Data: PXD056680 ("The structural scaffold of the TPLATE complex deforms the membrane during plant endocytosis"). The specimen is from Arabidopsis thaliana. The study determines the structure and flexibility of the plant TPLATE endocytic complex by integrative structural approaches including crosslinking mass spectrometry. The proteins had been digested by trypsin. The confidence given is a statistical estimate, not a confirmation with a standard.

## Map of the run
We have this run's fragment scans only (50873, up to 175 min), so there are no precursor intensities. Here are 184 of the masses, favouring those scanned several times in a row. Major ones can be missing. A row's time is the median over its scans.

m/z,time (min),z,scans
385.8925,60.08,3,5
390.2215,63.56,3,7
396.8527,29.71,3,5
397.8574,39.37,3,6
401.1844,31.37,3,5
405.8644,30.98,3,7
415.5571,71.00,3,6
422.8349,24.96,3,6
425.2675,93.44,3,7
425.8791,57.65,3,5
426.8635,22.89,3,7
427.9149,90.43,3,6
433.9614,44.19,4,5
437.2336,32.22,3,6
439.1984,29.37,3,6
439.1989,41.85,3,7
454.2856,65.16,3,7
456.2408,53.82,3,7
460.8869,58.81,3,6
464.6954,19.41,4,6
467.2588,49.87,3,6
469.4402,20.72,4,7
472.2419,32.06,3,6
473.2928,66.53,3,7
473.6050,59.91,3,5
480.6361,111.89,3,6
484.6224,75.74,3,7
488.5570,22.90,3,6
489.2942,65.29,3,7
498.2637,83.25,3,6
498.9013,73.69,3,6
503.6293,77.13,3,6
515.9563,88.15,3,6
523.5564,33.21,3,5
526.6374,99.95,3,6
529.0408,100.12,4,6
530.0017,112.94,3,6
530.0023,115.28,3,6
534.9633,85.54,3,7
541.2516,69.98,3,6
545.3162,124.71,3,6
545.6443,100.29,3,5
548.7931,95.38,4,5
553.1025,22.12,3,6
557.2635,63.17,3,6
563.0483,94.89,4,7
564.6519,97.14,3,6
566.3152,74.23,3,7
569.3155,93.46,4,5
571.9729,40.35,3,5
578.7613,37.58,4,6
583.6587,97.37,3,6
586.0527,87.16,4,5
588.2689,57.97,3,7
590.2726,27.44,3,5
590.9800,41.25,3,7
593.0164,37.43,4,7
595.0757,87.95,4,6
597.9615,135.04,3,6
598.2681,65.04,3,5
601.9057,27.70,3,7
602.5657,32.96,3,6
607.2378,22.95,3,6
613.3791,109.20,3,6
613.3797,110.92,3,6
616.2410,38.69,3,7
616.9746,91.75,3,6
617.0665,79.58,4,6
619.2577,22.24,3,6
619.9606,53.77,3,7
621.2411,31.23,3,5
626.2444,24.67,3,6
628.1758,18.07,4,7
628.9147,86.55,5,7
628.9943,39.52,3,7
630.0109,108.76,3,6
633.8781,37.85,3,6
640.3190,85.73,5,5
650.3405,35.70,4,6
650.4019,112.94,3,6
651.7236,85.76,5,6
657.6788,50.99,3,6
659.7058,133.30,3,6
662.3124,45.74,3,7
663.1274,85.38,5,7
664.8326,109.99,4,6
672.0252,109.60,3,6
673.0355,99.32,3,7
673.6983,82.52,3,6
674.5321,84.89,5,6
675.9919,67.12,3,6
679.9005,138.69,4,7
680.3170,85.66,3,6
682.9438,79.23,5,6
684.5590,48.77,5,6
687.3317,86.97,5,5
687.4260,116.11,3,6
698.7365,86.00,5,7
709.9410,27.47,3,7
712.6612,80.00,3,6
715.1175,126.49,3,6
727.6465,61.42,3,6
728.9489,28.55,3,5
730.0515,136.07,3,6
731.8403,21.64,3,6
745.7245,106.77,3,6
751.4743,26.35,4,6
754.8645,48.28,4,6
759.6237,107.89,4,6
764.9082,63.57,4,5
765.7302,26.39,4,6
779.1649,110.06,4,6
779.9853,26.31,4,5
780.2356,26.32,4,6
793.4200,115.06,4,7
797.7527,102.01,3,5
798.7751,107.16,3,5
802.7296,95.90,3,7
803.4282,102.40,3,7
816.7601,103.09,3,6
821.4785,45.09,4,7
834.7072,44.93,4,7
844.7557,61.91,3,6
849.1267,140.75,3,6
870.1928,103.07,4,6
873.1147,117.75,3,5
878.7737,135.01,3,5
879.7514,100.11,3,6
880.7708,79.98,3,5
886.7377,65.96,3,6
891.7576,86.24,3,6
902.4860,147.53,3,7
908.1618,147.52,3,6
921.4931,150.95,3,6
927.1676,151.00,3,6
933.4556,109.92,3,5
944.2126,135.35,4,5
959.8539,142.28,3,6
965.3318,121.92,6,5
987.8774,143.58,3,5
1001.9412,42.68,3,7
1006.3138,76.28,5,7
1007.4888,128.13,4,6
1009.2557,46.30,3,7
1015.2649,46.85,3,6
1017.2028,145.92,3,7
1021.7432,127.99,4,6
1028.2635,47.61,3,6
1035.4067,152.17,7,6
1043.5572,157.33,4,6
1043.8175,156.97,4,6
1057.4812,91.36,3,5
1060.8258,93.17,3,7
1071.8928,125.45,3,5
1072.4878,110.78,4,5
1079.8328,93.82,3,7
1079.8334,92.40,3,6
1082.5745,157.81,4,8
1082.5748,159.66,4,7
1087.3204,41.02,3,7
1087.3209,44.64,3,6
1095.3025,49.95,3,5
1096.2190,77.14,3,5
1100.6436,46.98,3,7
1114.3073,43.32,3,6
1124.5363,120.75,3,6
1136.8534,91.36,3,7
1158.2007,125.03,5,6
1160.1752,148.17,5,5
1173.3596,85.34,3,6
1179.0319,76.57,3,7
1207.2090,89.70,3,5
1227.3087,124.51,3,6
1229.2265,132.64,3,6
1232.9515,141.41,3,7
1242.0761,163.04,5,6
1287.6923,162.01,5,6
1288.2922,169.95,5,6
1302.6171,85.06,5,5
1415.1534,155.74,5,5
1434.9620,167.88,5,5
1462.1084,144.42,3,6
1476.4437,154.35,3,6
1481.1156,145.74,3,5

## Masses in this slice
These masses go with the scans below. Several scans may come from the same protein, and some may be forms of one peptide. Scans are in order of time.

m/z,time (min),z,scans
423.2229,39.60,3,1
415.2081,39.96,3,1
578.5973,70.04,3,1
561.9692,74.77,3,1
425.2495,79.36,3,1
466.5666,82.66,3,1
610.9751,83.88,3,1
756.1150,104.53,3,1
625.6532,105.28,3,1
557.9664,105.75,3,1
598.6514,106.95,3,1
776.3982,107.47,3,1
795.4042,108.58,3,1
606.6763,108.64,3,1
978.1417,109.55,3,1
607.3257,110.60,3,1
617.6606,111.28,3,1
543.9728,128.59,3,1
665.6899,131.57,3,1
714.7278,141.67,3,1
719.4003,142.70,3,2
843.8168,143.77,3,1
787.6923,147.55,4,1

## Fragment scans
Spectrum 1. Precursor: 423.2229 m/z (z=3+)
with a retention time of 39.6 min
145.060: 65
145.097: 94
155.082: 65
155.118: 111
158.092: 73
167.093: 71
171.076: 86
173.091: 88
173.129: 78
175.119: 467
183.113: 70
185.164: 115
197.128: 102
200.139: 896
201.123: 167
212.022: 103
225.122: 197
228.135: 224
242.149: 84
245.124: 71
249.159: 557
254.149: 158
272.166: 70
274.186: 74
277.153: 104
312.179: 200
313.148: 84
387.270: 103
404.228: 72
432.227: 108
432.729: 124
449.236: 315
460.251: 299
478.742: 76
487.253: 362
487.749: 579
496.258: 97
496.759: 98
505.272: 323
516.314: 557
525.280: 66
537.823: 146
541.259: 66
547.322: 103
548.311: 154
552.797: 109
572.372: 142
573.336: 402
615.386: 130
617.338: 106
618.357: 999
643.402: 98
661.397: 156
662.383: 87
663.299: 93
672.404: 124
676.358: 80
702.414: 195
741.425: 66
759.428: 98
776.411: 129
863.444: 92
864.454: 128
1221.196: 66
What it could be:
  YLQSDLVHHR (99%)
From: Phosphatidylinositol 3-and 4-kinase family protein with FAT domain-containing protein (TRA1A, F4IPJ1)
Fragment ions: 487.749 = y8-NH3++; 249.159 = a2; 175.119 = y1; 487.253 = y8-H2O++; 449.236 = y3; 312.179 = y2; 225.122 = y3++; 661.397 = y5; 548.311 = y4; 776.411 = y6; 552.797 = y9++; 432.227 = y7++; 277.153 = b2; 496.759 = y8++ 13C; 496.258 = y8++; 863.444 = y7; 478.742 = b8++; 158.092 = y1-NH3

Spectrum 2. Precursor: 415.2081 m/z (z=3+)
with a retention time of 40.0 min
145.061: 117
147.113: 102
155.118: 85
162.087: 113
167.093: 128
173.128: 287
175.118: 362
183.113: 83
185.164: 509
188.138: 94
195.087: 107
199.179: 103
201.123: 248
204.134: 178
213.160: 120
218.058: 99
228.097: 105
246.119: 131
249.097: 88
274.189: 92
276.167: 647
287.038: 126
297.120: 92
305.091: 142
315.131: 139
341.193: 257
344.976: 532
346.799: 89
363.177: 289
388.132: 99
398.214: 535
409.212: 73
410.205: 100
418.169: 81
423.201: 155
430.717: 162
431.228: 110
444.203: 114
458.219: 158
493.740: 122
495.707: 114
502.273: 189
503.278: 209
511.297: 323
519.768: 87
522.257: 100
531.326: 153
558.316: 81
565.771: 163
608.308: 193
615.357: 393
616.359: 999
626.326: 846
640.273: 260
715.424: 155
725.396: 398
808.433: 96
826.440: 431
What it could be:
  ISGC[Carbamidomethyl]TVDIGHGK (99%)
From: Actin-related protein 7 (ARP7, Q8L4Y5)
Fragment ions: 626.326 = y6; 398.214 = y4; 826.440 = y8; 725.396 = y7; 511.297 = y5; 173.128 = a2; 341.193 = y3; 201.123 = b2; 608.308 = y6-H2O; 204.134 = y2; 565.771 = y11++; 423.201 = int. DIGH; 305.091 = int. SGC[Carbamidomethyl]; 493.740 = y9++; 147.113 = y1; 522.257 = y10++; 808.433 = y8-H2O; 183.113 = b2-H2O; 418.169 = b4

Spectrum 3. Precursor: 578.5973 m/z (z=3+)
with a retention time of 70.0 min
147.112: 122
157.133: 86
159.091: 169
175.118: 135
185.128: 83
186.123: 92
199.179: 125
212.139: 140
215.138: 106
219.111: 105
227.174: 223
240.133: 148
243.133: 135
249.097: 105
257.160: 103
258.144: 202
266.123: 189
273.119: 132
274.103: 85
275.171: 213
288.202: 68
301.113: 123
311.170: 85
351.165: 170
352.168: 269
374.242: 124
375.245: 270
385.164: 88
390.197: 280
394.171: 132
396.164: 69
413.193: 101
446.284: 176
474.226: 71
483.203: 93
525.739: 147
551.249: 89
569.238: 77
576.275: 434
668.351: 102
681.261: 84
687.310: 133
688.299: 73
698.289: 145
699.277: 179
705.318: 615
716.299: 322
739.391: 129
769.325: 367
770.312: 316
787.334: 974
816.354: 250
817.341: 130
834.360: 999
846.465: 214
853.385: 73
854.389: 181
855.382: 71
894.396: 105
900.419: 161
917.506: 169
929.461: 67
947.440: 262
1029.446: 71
What it could be:
  QHFSSEALEEWDQK (99%)
From: Phosphatidylinositol 3-and 4-kinase family protein with FAT domain-containing protein (TRA1A, F4IPJ1)
Fragment ions: 834.360 = y6; 787.334 = b7; 705.318 = y5; 576.275 = y4; 769.325 = b7-H2O; 716.299 = b6; 770.312 = b7-NH3; 390.197 = y3; 947.440 = y7; 816.354 = y6-H2O; 275.171 = y2; 258.144 = y2-NH3; 266.123 = b2; 699.277 = b6-NH3; 159.091 = imm W; 900.419 = b8; 698.289 = b6-H2O; 243.133 = int. LE; 687.310 = y5-H2O; 394.171 = b7++; 817.341 = y6-NH3; 147.112 = y1; 215.138 = int. LE-CO; 249.097 = b2-NH3; 257.160 = y2-H2O; 413.193 = b3; 385.164 = b7-H2O++; 157.133 = int. AL-CO; 185.128 = int. AL; 688.299 = a6; 474.226 = y7++; 396.164 = b3-NH3

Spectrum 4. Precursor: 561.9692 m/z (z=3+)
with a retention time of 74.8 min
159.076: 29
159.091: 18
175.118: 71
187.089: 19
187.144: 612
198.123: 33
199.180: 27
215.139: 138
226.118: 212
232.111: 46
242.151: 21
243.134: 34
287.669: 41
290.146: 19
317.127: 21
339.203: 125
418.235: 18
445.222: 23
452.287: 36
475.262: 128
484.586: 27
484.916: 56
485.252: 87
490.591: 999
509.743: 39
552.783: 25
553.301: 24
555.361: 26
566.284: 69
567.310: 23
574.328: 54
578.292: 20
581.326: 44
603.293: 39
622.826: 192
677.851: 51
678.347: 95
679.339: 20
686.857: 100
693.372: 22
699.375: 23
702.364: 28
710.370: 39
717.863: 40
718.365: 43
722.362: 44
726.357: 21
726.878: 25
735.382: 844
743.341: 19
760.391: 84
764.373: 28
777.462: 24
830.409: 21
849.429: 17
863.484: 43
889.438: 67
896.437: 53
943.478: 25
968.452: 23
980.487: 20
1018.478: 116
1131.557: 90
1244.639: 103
What it could be:
  TIPQLLEEGEVGKDR (99%)
From: Phosphatidylinositol 3-and 4-kinase family protein with FAT domain-containing protein (TRA1A, F4IPJ1)
Fragment ions: 490.591 = y13+++; 735.382 = y13++; 187.144 = a2; 226.118 = int. PQ; 622.826 = y11++; 215.139 = b2; 475.262 = y4; 339.203 = int. IPQ; 1018.478 = y9; 1244.639 = y11; 686.857 = y12++; 678.347 = y12-NH3++; 1131.557 = y10; 760.391 = y7; 175.118 = y1; 566.284 = y10++; 889.438 = y8; 574.328 = y5; 677.851 = y12-H2O++; 581.326 = int. PQLLE; 287.669 = y5++; 509.743 = y9++; 710.370 = int. PQLLEE; 452.287 = int. IPQL; 243.134 = int. LE; 198.123 = int. PQ-CO; 445.222 = y8++; 242.151 = int. QL; 290.146 = y2; 418.235 = y3

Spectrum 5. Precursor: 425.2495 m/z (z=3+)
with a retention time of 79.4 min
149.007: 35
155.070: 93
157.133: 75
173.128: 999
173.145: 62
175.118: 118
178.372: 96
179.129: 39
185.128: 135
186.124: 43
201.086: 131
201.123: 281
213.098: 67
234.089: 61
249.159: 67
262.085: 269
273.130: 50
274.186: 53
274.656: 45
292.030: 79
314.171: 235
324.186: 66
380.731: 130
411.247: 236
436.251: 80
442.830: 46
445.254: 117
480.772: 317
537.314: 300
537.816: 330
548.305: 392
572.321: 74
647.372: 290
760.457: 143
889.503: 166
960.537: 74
What it could be:
  SLLAEIVHHVR (99%)
From: Phosphatidylinositol 3-and 4-kinase family protein with FAT domain-containing protein (TRA1A, F4IPJ1)
Fragment ions: 173.128 = a2; 548.305 = y4; 537.816 = y9++ 13C; 480.772 = y8++; 537.314 = y9++; 647.372 = y5; 201.123 = b2; 411.247 = y3; 314.171 = int. LAE; 889.503 = y7; 760.457 = y6; 185.128 = int. LA; 201.086 = int. AE; 380.731 = y6++; 175.118 = y1; 445.254 = y7++; 436.251 = y7-H2O++; 157.133 = int. LA-CO; 960.537 = y8; 324.186 = y5++; 274.186 = y2; 274.656 = y4++

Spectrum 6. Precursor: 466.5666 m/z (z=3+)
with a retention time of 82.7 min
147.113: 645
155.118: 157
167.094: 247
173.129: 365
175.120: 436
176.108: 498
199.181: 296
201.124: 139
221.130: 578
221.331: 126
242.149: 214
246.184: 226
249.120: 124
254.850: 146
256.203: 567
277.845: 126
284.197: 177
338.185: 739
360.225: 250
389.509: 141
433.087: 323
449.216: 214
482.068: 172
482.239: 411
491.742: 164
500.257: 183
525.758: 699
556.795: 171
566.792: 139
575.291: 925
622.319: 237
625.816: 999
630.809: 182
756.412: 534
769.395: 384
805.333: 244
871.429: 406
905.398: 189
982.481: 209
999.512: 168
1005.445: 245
What it could be:
  FTVSH[Carbamidomethyl]FFDNVK (90%)
From: Phosphatidylinositol 3-and 4-kinase family protein with FAT domain-containing protein (TRA1A, F4IPJ1)
Fragment ions: 625.816 = y10++; 575.291 = y9++; 525.758 = y8++; 147.113 = y1; 221.130 = a2; 482.239 = y7++; 769.395 = y6; 173.129 = int. TV-CO; 360.225 = y3; 622.319 = y5; 246.184 = y2; 201.124 = int. TV; 249.120 = b2

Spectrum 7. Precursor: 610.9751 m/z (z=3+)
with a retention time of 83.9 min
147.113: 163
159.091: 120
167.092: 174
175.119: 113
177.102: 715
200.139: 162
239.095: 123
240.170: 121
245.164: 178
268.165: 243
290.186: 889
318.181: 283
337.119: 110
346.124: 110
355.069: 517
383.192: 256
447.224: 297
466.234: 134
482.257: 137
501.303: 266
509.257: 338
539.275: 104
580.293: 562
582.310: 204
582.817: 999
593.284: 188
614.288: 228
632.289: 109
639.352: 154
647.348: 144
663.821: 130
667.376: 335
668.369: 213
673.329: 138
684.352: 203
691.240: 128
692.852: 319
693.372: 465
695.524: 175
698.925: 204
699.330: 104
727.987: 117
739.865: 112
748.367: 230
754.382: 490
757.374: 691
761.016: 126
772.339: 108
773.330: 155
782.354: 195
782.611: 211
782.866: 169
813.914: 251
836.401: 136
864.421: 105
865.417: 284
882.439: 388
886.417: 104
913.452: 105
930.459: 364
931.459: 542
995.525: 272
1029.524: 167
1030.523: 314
What it could be:
  [Carbamidomethyl]-FLEFNQLQDGGHQLK (85%)
From: Protein PAT1 homolog (PAT1, Q0WPK4)
Fragment ions: 290.186 = a2; 177.102 = a1; 757.374 = y13++; 931.459 = b7-H2O; 754.382 = y7; 882.439 = y8; 692.852 = y12++; 447.224 = b3; 865.417 = y8-NH3; 318.181 = b2; 995.525 = y9; 813.914 = y14++; 748.367 = y13-H2O++; 147.113 = y1; 639.352 = y6; 836.401 = b6; 864.421 = y8-H2O

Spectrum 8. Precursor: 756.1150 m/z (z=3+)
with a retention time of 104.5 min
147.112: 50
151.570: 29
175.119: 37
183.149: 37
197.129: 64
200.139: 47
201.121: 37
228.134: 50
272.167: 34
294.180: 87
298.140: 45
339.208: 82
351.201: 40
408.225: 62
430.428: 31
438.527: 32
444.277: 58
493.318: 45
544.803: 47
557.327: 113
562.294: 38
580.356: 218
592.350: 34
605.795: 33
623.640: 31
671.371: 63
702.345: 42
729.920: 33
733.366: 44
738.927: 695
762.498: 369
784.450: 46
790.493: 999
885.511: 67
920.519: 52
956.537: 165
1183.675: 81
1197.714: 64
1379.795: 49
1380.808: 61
What it could be:
  [Carbamidomethyl]-RPLGVPIPPVGGIATLNPAELK (70%)
From: Phosphatidylinositol 3-and 4-kinase family protein with FAT domain-containing protein (TRA1A, F4IPJ1), if the peptide is right
Fragment ions: 790.493 = b7; 738.927 = y15++; 762.498 = a7; 580.356 = b5; 956.537 = y9; 557.327 = y5; 294.180 = int. PPV; 339.208 = b6++; 1183.675 = y12; 885.511 = y8; 1197.714 = b12; 197.129 = int. VP; 671.371 = y6; 408.225 = int. PPVGG; 1380.808 = y14 13C; 444.277 = b8++; 147.112 = y1; 228.134 = int. LN; 1379.795 = y14; 200.139 = int. LN-CO; 784.450 = y7; 298.140 = int. PAE; 351.201 = int. PPVG; 729.920 = y15-H2O++

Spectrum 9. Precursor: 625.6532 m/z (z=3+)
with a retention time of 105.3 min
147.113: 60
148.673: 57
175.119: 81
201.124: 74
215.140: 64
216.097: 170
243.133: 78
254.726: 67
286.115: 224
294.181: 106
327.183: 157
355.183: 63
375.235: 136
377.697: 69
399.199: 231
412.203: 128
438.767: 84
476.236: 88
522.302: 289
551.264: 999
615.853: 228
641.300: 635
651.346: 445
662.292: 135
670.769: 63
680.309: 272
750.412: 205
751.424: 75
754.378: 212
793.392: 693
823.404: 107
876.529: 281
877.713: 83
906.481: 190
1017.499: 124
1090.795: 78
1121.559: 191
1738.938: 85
What it could be:
  [Carbamidomethyl]-NNINQISQILEPC[Carbamidomethyl]FK (75%)
From: Phosphatidylinositol 3-and 4-kinase family protein with FAT domain-containing protein (TRA1A, F4IPJ1), if the peptide is right
Fragment ions: 551.264 = y4; 793.392 = y6; 641.300 = b5; 680.309 = y5; 399.199 = b3; 286.115 = b2; 754.378 = b6; 1121.559 = y9; 906.481 = y7; 216.097 = int. SQ; 662.292 = y5-H2O; 1017.499 = y8-NH3; 823.404 = b7-H2O; 294.181 = y2; 243.133 = int. LE; 201.124 = int. IS; 215.140 = int. LE-CO; 147.113 = y1

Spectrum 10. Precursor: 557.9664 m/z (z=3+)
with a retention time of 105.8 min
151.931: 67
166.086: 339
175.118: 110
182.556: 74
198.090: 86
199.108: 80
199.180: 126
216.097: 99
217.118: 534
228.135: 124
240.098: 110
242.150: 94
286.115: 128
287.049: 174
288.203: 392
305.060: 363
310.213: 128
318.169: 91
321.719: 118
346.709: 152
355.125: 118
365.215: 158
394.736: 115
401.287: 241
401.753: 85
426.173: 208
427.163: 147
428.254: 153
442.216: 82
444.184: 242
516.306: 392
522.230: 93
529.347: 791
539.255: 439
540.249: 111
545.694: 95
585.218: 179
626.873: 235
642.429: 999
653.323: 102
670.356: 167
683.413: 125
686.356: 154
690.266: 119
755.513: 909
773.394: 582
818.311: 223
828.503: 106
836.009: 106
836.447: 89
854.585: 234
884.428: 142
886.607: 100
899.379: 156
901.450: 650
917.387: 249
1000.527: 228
What it could be:
  EQDETSQVLIQILR (99%)
From: a variant or close relative of Phosphatidylinositol 3-and 4-kinase family protein with FAT domain-containing protein (TRA1A, F4IPJ1)
Fragment ions: 642.429 = y5; 755.513 = y6; 529.347 = y4; 288.203 = y2; 917.387 = b8; 401.287 = y3; 854.585 = y7; 818.311 = b7; 585.218 = b5-H2O; 899.379 = b8-H2O; 428.254 = int. SQVL; 690.266 = b6; 321.719 = y5++; 355.125 = b3-H2O; 240.098 = b2-H2O; 175.118 = y1; 836.447 = p++

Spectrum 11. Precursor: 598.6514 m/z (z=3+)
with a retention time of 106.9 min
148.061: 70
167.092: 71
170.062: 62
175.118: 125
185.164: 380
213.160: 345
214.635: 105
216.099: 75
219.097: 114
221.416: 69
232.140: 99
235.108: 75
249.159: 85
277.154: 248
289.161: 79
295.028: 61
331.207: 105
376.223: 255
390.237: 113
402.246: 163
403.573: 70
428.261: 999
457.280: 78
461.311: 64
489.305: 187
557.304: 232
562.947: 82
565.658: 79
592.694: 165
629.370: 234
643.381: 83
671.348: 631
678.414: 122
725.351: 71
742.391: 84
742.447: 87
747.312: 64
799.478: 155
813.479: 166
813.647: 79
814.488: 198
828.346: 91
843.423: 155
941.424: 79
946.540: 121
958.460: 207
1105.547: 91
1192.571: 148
What it could be:
  VLYLLSFDTANEPVGR (99%)
From: Phosphatidylinositol 3-and 4-kinase family protein with FAT domain-containing protein (TRA1A, F4IPJ1)
Fragment ions: 428.261 = y4; 671.348 = y6; 185.164 = a2; 213.160 = b2; 376.223 = b3; 277.154 = int. LY; 557.304 = y5; 958.460 = y9; 489.305 = b4; 843.423 = y8; 1192.571 = y11; 175.118 = y1; 390.237 = int. LYL; 331.207 = y3; 214.635 = y4++; 232.140 = y2; 249.159 = int. LY-CO; 742.391 = y7; 941.424 = y9-NH3; 235.108 = int. SF; 725.351 = y7-NH3; 461.311 = a4

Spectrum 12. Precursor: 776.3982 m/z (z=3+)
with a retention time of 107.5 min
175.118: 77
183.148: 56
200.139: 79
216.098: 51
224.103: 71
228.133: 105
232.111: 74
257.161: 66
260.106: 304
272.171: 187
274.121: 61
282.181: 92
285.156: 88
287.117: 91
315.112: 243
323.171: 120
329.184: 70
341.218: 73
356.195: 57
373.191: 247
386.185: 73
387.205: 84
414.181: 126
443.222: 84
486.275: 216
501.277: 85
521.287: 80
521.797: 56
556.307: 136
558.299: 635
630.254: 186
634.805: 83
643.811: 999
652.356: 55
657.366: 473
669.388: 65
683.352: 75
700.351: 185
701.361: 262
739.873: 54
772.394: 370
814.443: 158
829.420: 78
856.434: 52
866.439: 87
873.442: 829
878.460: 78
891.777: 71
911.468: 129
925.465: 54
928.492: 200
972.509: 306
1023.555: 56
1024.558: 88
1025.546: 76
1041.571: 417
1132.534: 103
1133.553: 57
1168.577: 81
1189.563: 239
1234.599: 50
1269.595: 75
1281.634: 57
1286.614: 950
What it could be:
  VC[Carbamidomethyl]LLSQLNLPGC[Carbamidomethyl]VTDVGQTPR (99%)
From: Phosphatidylinositol 3-and 4-kinase family protein with FAT domain-containing protein (TRA1A, F4IPJ1)
Fragment ions: 643.811 = y12++; 1286.614 = y12; 873.442 = y8; 558.299 = y5; 657.366 = y6; 1041.571 = b9; 772.394 = y7; 972.509 = y9; 260.106 = b2; 701.361 = b6; 373.191 = b3; 315.112 = int. PGC[Carbamidomethyl]; 1189.563 = y11; 486.275 = b4; 928.492 = b8; 272.171 = y2; 630.254 = int. PGC[Carbamidomethyl]VTD; 700.351 = y13++; 814.443 = b7; 911.468 = b8-NH3; 414.181 = int. PGC[Carbamidomethyl]V; 228.133 = int. LN; 1132.534 = y10; 285.156 = int. VGQ; 1024.558 = b9-NH3; 501.277 = y4; 443.222 = int. SQLN; 387.205 = int. C[Carbamidomethyl]LL; 634.805 = y12-H2O++; 200.139 = int. LN-CO; 175.118 = y1; 1025.546 = y19-H2O++; 1269.595 = y12-NH3; 683.352 = b6-H2O; 232.111 = a2; 341.218 = int. LNL; 329.184 = y6++; 274.121 = int. C[Carbamidomethyl]L; 356.195 = y3-NH3; 1023.555 = b9-H2O; 216.098 = int. SQ

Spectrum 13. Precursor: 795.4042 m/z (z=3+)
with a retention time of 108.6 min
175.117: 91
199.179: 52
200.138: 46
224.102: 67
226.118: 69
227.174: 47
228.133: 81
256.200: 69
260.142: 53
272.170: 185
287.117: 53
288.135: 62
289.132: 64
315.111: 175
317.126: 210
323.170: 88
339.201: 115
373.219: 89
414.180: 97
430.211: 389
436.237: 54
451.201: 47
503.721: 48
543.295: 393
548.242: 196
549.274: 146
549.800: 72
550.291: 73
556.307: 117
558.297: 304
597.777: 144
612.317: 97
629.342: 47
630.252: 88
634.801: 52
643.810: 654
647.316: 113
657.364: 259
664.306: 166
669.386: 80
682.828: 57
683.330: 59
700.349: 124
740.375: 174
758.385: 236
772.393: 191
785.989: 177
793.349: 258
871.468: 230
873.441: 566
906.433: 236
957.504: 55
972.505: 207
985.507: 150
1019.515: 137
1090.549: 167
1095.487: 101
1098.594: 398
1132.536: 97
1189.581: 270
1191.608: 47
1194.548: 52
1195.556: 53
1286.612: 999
Against scan 12, the neutral mass is about 57.02 Da heavier. Recurring here: scan 12's y6, y7, y8, y9, y10, y12, y12++ and y13++. Shifted by that mass: scan 12's b2 to 317.126, b3 to 430.211, b4 to 543.295, b6 to 758.385, b7 to 871.468.
What it could be:
  [Carbamidomethyl]-VC[Carbamidomethyl]LLSQLNLPGC[Carbamidomethyl]VTDVGQTPR (90%)
From: Phosphatidylinositol 3-and 4-kinase family protein with FAT domain-containing protein (TRA1A, F4IPJ1)
Fragment ions: 1286.612 = y12; 643.810 = y12++; 873.441 = y8; 1098.594 = b9; 543.295 = b4; 430.211 = b3; 558.297 = y5; 657.364 = y6; 758.385 = b6; 871.468 = b7; 317.126 = b2; 972.505 = y9; 772.393 = y7; 272.170 = y2; 315.111 = int. PGC[Carbamidomethyl]; 740.375 = b6-H2O; 985.507 = b8; 700.349 = y13++; 1132.536 = y10; 612.317 = b5-H2O; 414.180 = int. PGC[Carbamidomethyl]V; 175.117 = y1; 373.219 = y3; 630.252 = int. PGC[Carbamidomethyl]VTD; 228.133 = int. LN; 289.132 = a2; 634.801 = y12-H2O++; 199.179 = int. LL-CO; 227.174 = int. LL; 200.138 = int. LN-CO

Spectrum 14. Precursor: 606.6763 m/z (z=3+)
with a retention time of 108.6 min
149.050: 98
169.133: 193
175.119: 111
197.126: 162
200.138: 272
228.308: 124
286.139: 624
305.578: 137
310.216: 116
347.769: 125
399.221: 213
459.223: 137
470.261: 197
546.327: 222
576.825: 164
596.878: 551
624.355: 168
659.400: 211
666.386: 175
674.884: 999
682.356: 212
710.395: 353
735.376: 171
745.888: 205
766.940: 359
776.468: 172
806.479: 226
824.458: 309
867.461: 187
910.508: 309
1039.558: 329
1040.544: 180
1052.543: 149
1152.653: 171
What it could be:
  [Carbamidomethyl]-IDIAPVLEGAVQHIASK (35%)
From: Actin-related protein 7 (ARP7, Q8L4Y5), if the peptide is right
Fragment ions: 674.884 = y13++; 286.139 = b2; 766.940 = y15++; 710.395 = y14++; 1039.558 = y10; 910.508 = y9; 824.458 = y16++; 399.221 = b3; 470.261 = b4; 169.133 = int. PV-CO; 666.386 = b6; 1152.653 = y11; 576.825 = y11++; 197.126 = int. PV

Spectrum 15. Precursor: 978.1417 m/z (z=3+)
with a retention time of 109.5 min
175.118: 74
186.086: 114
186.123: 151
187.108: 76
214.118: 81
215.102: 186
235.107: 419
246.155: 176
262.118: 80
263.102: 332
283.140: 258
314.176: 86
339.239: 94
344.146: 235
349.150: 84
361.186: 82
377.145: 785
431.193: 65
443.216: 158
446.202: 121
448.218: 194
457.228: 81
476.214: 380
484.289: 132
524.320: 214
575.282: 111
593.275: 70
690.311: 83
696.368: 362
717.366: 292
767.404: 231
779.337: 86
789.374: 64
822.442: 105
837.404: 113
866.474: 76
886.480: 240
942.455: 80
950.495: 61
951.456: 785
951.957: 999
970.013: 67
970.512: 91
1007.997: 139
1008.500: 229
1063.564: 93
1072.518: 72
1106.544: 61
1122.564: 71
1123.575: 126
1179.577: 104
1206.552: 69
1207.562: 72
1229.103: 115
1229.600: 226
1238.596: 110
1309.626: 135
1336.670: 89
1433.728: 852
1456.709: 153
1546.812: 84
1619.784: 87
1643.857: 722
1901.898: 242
What it could be:
  DFNVVDVEIPGQYFADQEVAPDHTVK (99%)
From: Phosphatidylinositol 3-and 4-kinase family protein with FAT domain-containing protein (TRA1A, F4IPJ1)
Fragment ions: 951.957 = y17++ 13C; 951.456 = y17++; 377.145 = b3; 235.107 = a2; 476.214 = b4; 696.368 = y6; 263.102 = b2; 283.140 = int. PGQ; 1901.898 = y17; 344.146 = int. DVE; 767.404 = y7; 1008.500 = y18++ 13C; 1229.600 = y22++ 13C; 448.218 = a4; 215.102 = int. VD; 443.216 = int. VDVE; 1456.709 = y13; 186.123 = int. NV-CO; 1007.997 = y18++; 1309.626 = y12; 484.289 = y4; 1123.575 = y10; 446.202 = int. PGQY; 1229.103 = y22++; 186.086 = int. GQ; 575.282 = b5; 1238.596 = y11; 1179.577 = y21++; 1619.784 = y14; 349.150 = a3; 690.311 = b6; 361.186 = int. FNV; 214.118 = int. NV; 457.228 = int. DVEI; 262.118 = int. FN; 942.455 = y17-H2O++; 866.474 = y8; 187.108 = int. VD-CO; 1072.518 = y19++; 593.275 = int. PGQYF; 789.374 = b7; 1106.544 = y10-NH3

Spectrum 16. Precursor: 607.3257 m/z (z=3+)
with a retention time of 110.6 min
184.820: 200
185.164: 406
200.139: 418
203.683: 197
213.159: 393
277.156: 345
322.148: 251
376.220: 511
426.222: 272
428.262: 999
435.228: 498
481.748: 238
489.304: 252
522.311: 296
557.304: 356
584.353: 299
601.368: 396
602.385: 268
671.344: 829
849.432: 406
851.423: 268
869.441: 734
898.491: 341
What it could be:
  VLYLLSFDPTNEPVGR (99%)
From: a variant or close relative of Phosphatidylinositol 3-and 4-kinase family protein with FAT domain-containing protein (TRA1A, F4IPJ1)
Fragment ions: 428.262 = y4; 671.344 = y6; 869.441 = y8; 376.220 = b3; 435.228 = y8++; 185.164 = a2; 213.159 = b2; 557.304 = y5; 426.222 = y8-H2O++; 602.385 = b5; 851.423 = y8-H2O; 489.304 = b4

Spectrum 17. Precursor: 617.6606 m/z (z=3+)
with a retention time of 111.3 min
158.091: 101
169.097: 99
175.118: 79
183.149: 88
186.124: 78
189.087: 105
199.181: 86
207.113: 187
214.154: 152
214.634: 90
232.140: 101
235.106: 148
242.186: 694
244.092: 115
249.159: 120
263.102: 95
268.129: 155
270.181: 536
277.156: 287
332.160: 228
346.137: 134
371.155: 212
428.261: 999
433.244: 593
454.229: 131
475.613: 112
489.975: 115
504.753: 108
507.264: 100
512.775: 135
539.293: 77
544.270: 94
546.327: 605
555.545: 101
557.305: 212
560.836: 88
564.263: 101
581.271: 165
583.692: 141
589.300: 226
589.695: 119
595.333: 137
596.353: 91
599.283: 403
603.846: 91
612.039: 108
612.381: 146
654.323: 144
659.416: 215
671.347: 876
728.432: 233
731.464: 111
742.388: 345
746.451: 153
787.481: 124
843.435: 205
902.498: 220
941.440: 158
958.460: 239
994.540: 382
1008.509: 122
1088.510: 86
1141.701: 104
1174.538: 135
Compared with scan 11, the neutral mass is about 57.03 Da heavier. Shared peaks include that scan's y2, y4, y4++, y5, y6, y7, y8 and y9. Shifted by that mass: that scan's b2 to 270.181, b3 to 433.244, b4 to 546.327.
What it could be:
  [Carbamidomethyl]-VLYLLSFDTANEPVGR (75%)
From: Phosphatidylinositol 3-and 4-kinase family protein with FAT domain-containing protein (TRA1A, F4IPJ1), if the peptide is right
Fragment ions: 428.261 = y4; 671.347 = y6; 242.186 = a2; 546.327 = b4; 433.244 = b3; 270.181 = b2; 742.388 = y7; 277.156 = int. LY; 958.460 = y9; 728.432 = b6-H2O; 659.416 = b5; 557.305 = y5; 843.435 = y8; 207.113 = int. SF-CO; 941.440 = y9-NH3; 746.451 = b6; 235.106 = int. SF; 654.323 = y6-NH3; 1174.538 = y11-H2O; 249.159 = int. LY-CO; 244.092 = int. NE; 158.091 = y1-NH3; 232.140 = y2; 263.102 = int. FD; 214.634 = y4++; 1088.510 = y10-NH3; 175.118 = y1; 539.293 = y5-H2O

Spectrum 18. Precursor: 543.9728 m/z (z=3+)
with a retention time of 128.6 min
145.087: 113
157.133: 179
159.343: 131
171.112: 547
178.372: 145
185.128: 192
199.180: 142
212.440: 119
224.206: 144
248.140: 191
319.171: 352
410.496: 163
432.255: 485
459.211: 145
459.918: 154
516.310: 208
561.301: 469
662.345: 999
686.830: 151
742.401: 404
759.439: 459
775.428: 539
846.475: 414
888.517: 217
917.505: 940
What it could be:
  LASELEVLLTEIGSR (99%)
From: Phosphatidylinositol 3-and 4-kinase family protein with FAT domain-containing protein (TRA1A, F4IPJ1)
Fragment ions: 662.345 = y6; 171.112 = int. IG; 775.428 = y7; 432.255 = y4; 561.301 = y5; 742.401 = b7; 319.171 = y3; 888.517 = y8; 185.128 = b2; 157.133 = a2; 459.211 = int. SELE

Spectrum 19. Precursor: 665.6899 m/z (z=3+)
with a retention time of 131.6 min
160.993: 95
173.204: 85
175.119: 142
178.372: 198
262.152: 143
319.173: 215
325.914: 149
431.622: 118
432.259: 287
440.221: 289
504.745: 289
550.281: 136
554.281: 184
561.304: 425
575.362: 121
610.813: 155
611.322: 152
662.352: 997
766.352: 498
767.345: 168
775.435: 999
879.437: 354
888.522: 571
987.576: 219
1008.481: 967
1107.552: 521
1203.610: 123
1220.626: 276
Against scan 18, this peptide measures about 365.15 Da heavier. Recurring here: that scan's y3, y4, y5, y6, y7 and y8. Shifted by that mass: scan 18's b2 to 550.281 (b5 here), b7 to 1107.552 (b10 here).
What it could be:
  HNNLASELEVLLTEIGSR (99%)
From: Phosphatidylinositol 3-and 4-kinase family protein with FAT domain-containing protein (TRA1A, F4IPJ1)
Fragment ions: 775.435 = y7; 662.352 = y6; 1008.481 = b9; 888.522 = y8; 1107.552 = b10; 766.352 = b7; 561.304 = y5; 879.437 = b8; 504.745 = b9++; 440.221 = b8++; 432.259 = y4; 1220.626 = b11; 987.576 = y9; 319.173 = y3; 554.281 = b10++; 610.813 = b11++; 262.152 = y2; 175.119 = y1; 550.281 = b5; 1203.610 = b11-NH3

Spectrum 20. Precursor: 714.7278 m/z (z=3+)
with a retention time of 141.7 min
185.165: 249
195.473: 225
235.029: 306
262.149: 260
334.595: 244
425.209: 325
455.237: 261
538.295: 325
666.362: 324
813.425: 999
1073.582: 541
What it could be:
  IVTESPLVVMFLFQLYSR (90%)
From: a variant or close relative of Phosphatidylinositol 3-and 4-kinase family protein with FAT domain-containing protein (TRA1A, F4IPJ1)
Fragment ions: 813.425 = y6; 1073.582 = y8; 538.295 = y4; 425.209 = y3; 666.362 = y5; 455.237 = y7-NH3++; 262.149 = y2; 185.165 = a2

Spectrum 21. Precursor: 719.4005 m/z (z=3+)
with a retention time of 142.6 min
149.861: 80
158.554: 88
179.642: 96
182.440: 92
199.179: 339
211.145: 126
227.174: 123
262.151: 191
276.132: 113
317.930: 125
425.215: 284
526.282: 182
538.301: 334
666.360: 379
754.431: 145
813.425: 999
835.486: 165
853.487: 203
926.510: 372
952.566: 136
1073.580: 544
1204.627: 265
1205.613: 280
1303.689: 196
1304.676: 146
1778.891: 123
What it could be:
  IITESPLVVMFLFQLYSR (99%)
From: Phosphatidylinositol 3-and 4-kinase family protein with FAT domain-containing protein (TRA1A, F4IPJ1)
Fragment ions: 813.425 = y6; 1073.580 = y8; 666.360 = y5; 926.510 = y7; 199.179 = a2; 538.301 = y4; 425.215 = y3; 1204.627 = y9; 853.487 = b8; 1303.689 = y10; 262.151 = y2; 526.282 = b5-H2O; 835.486 = b8-H2O; 754.431 = b7; 952.566 = b9; 211.145 = int. PL; 227.174 = b2; 276.132 = int. FQ

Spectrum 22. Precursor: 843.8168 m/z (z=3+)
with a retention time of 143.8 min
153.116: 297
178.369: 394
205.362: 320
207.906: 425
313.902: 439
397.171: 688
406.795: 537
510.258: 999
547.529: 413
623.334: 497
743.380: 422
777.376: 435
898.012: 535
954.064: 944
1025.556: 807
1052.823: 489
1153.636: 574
What it could be:
  [Gln->pyro-Glu]-QGLDLLLAILVEDKPISLAPNSAR (60%)
From: Phosphatidylinositol 3-and 4-kinase family protein with FAT domain-containing protein (TRA1A, F4IPJ1), if the peptide is right
Fragment ions: 510.258 = b5; 954.064 = y18++; 1025.556 = y10; 397.171 = b4; 623.334 = b6

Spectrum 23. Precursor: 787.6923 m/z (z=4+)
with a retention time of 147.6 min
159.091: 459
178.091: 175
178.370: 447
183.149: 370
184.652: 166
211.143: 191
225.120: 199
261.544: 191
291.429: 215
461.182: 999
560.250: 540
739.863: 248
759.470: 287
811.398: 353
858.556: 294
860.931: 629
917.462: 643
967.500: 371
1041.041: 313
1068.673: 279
What it could be:
  ELAHTDANVAYHLWVLVFPIVWVTLLK (60%)
From: Phosphatidylinositol 3-and 4-kinase family protein with FAT domain-containing protein (TRA1A, F4IPJ1), if the peptide is right
Fragment ions: 917.462 = b16++; 860.931 = b15++; 159.091 = imm W; 183.149 = int. PI-CO; 811.398 = b14++; 858.556 = y7; 759.470 = y6; 1068.673 = y9; 225.120 = b2-H2O; 211.143 = int. PI

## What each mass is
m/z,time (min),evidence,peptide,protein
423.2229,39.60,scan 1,YLQSDLVHHR,TRA1A
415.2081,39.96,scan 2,ISGC[Carbamidomethyl]TVDIGHGK,ARP7
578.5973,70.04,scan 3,QHFSSEALEEWDQK,TRA1A
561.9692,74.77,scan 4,TIPQLLEEGEVGKDR,TRA1A
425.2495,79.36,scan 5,SLLAEIVHHVR,TRA1A
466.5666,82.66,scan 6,FTVSH[Carbamidomethyl]FFDNVK,TRA1A
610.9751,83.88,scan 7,[Carbamidomethyl]-FLEFNQLQDGGHQLK,PAT1
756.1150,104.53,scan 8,[Carbamidomethyl]-RPLGVPIPPVGGIATLNPAELK (uncertain),"TRA1A, if the peptide is right"
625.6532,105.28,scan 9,[Carbamidomethyl]-NNINQISQILEPC[Carbamidomethyl]FK (uncertain),"TRA1A, if the peptide is right"
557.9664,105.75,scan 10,EQDETSQVLIQILR,a variant or close relative of TRA1A
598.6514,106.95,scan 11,VLYLLSFDTANEPVGR,TRA1A
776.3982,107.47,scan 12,VC[Carbamidomethyl]LLSQLNLPGC[Carbamidomethyl]VTDVGQTPR,TRA1A
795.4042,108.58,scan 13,[Carbamidomethyl]-VC[Carbamidomethyl]LLSQLNLPGC[Carbamidomethyl]VTDVGQTPR,TRA1A
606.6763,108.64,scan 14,[Carbamidomethyl]-IDIAPVLEGAVQHIASK (only a guess),"ARP7, if the peptide is right"
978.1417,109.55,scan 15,DFNVVDVEIPGQYFADQEVAPDHTVK,TRA1A
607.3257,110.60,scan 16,VLYLLSFDPTNEPVGR,a variant or close relative of TRA1A
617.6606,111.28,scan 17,[Carbamidomethyl]-VLYLLSFDTANEPVGR (uncertain),"TRA1A, if the peptide is right"
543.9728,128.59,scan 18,LASELEVLLTEIGSR,TRA1A
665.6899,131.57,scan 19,HNNLASELEVLLTEIGSR,TRA1A
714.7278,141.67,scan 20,IVTESPLVVMFLFQLYSR,a variant or close relative of TRA1A
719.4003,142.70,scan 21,IITESPLVVMFLFQLYSR,TRA1A
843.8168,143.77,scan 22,[Gln->pyro-Glu]-QGLDLLLAILVEDKPISLAPNSAR (uncertain),"TRA1A, if the peptide is right"
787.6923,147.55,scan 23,ELAHTDANVAYHLWVLVFPIVWVTLLK (uncertain),"TRA1A, if the peptide is right"

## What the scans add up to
- Scans 1, 3, 4, 5, 6, 10, 11, 12, 13, 15, 16, 18, 19, 20 and 21: 14 peptides of Phosphatidylinositol 3-and 4-kinase family protein with FAT domain-containing protein (TRA1A, F4IPJ1) or of its close relatives. Scans 8, 9, 17, 22 and 23 may belong here too.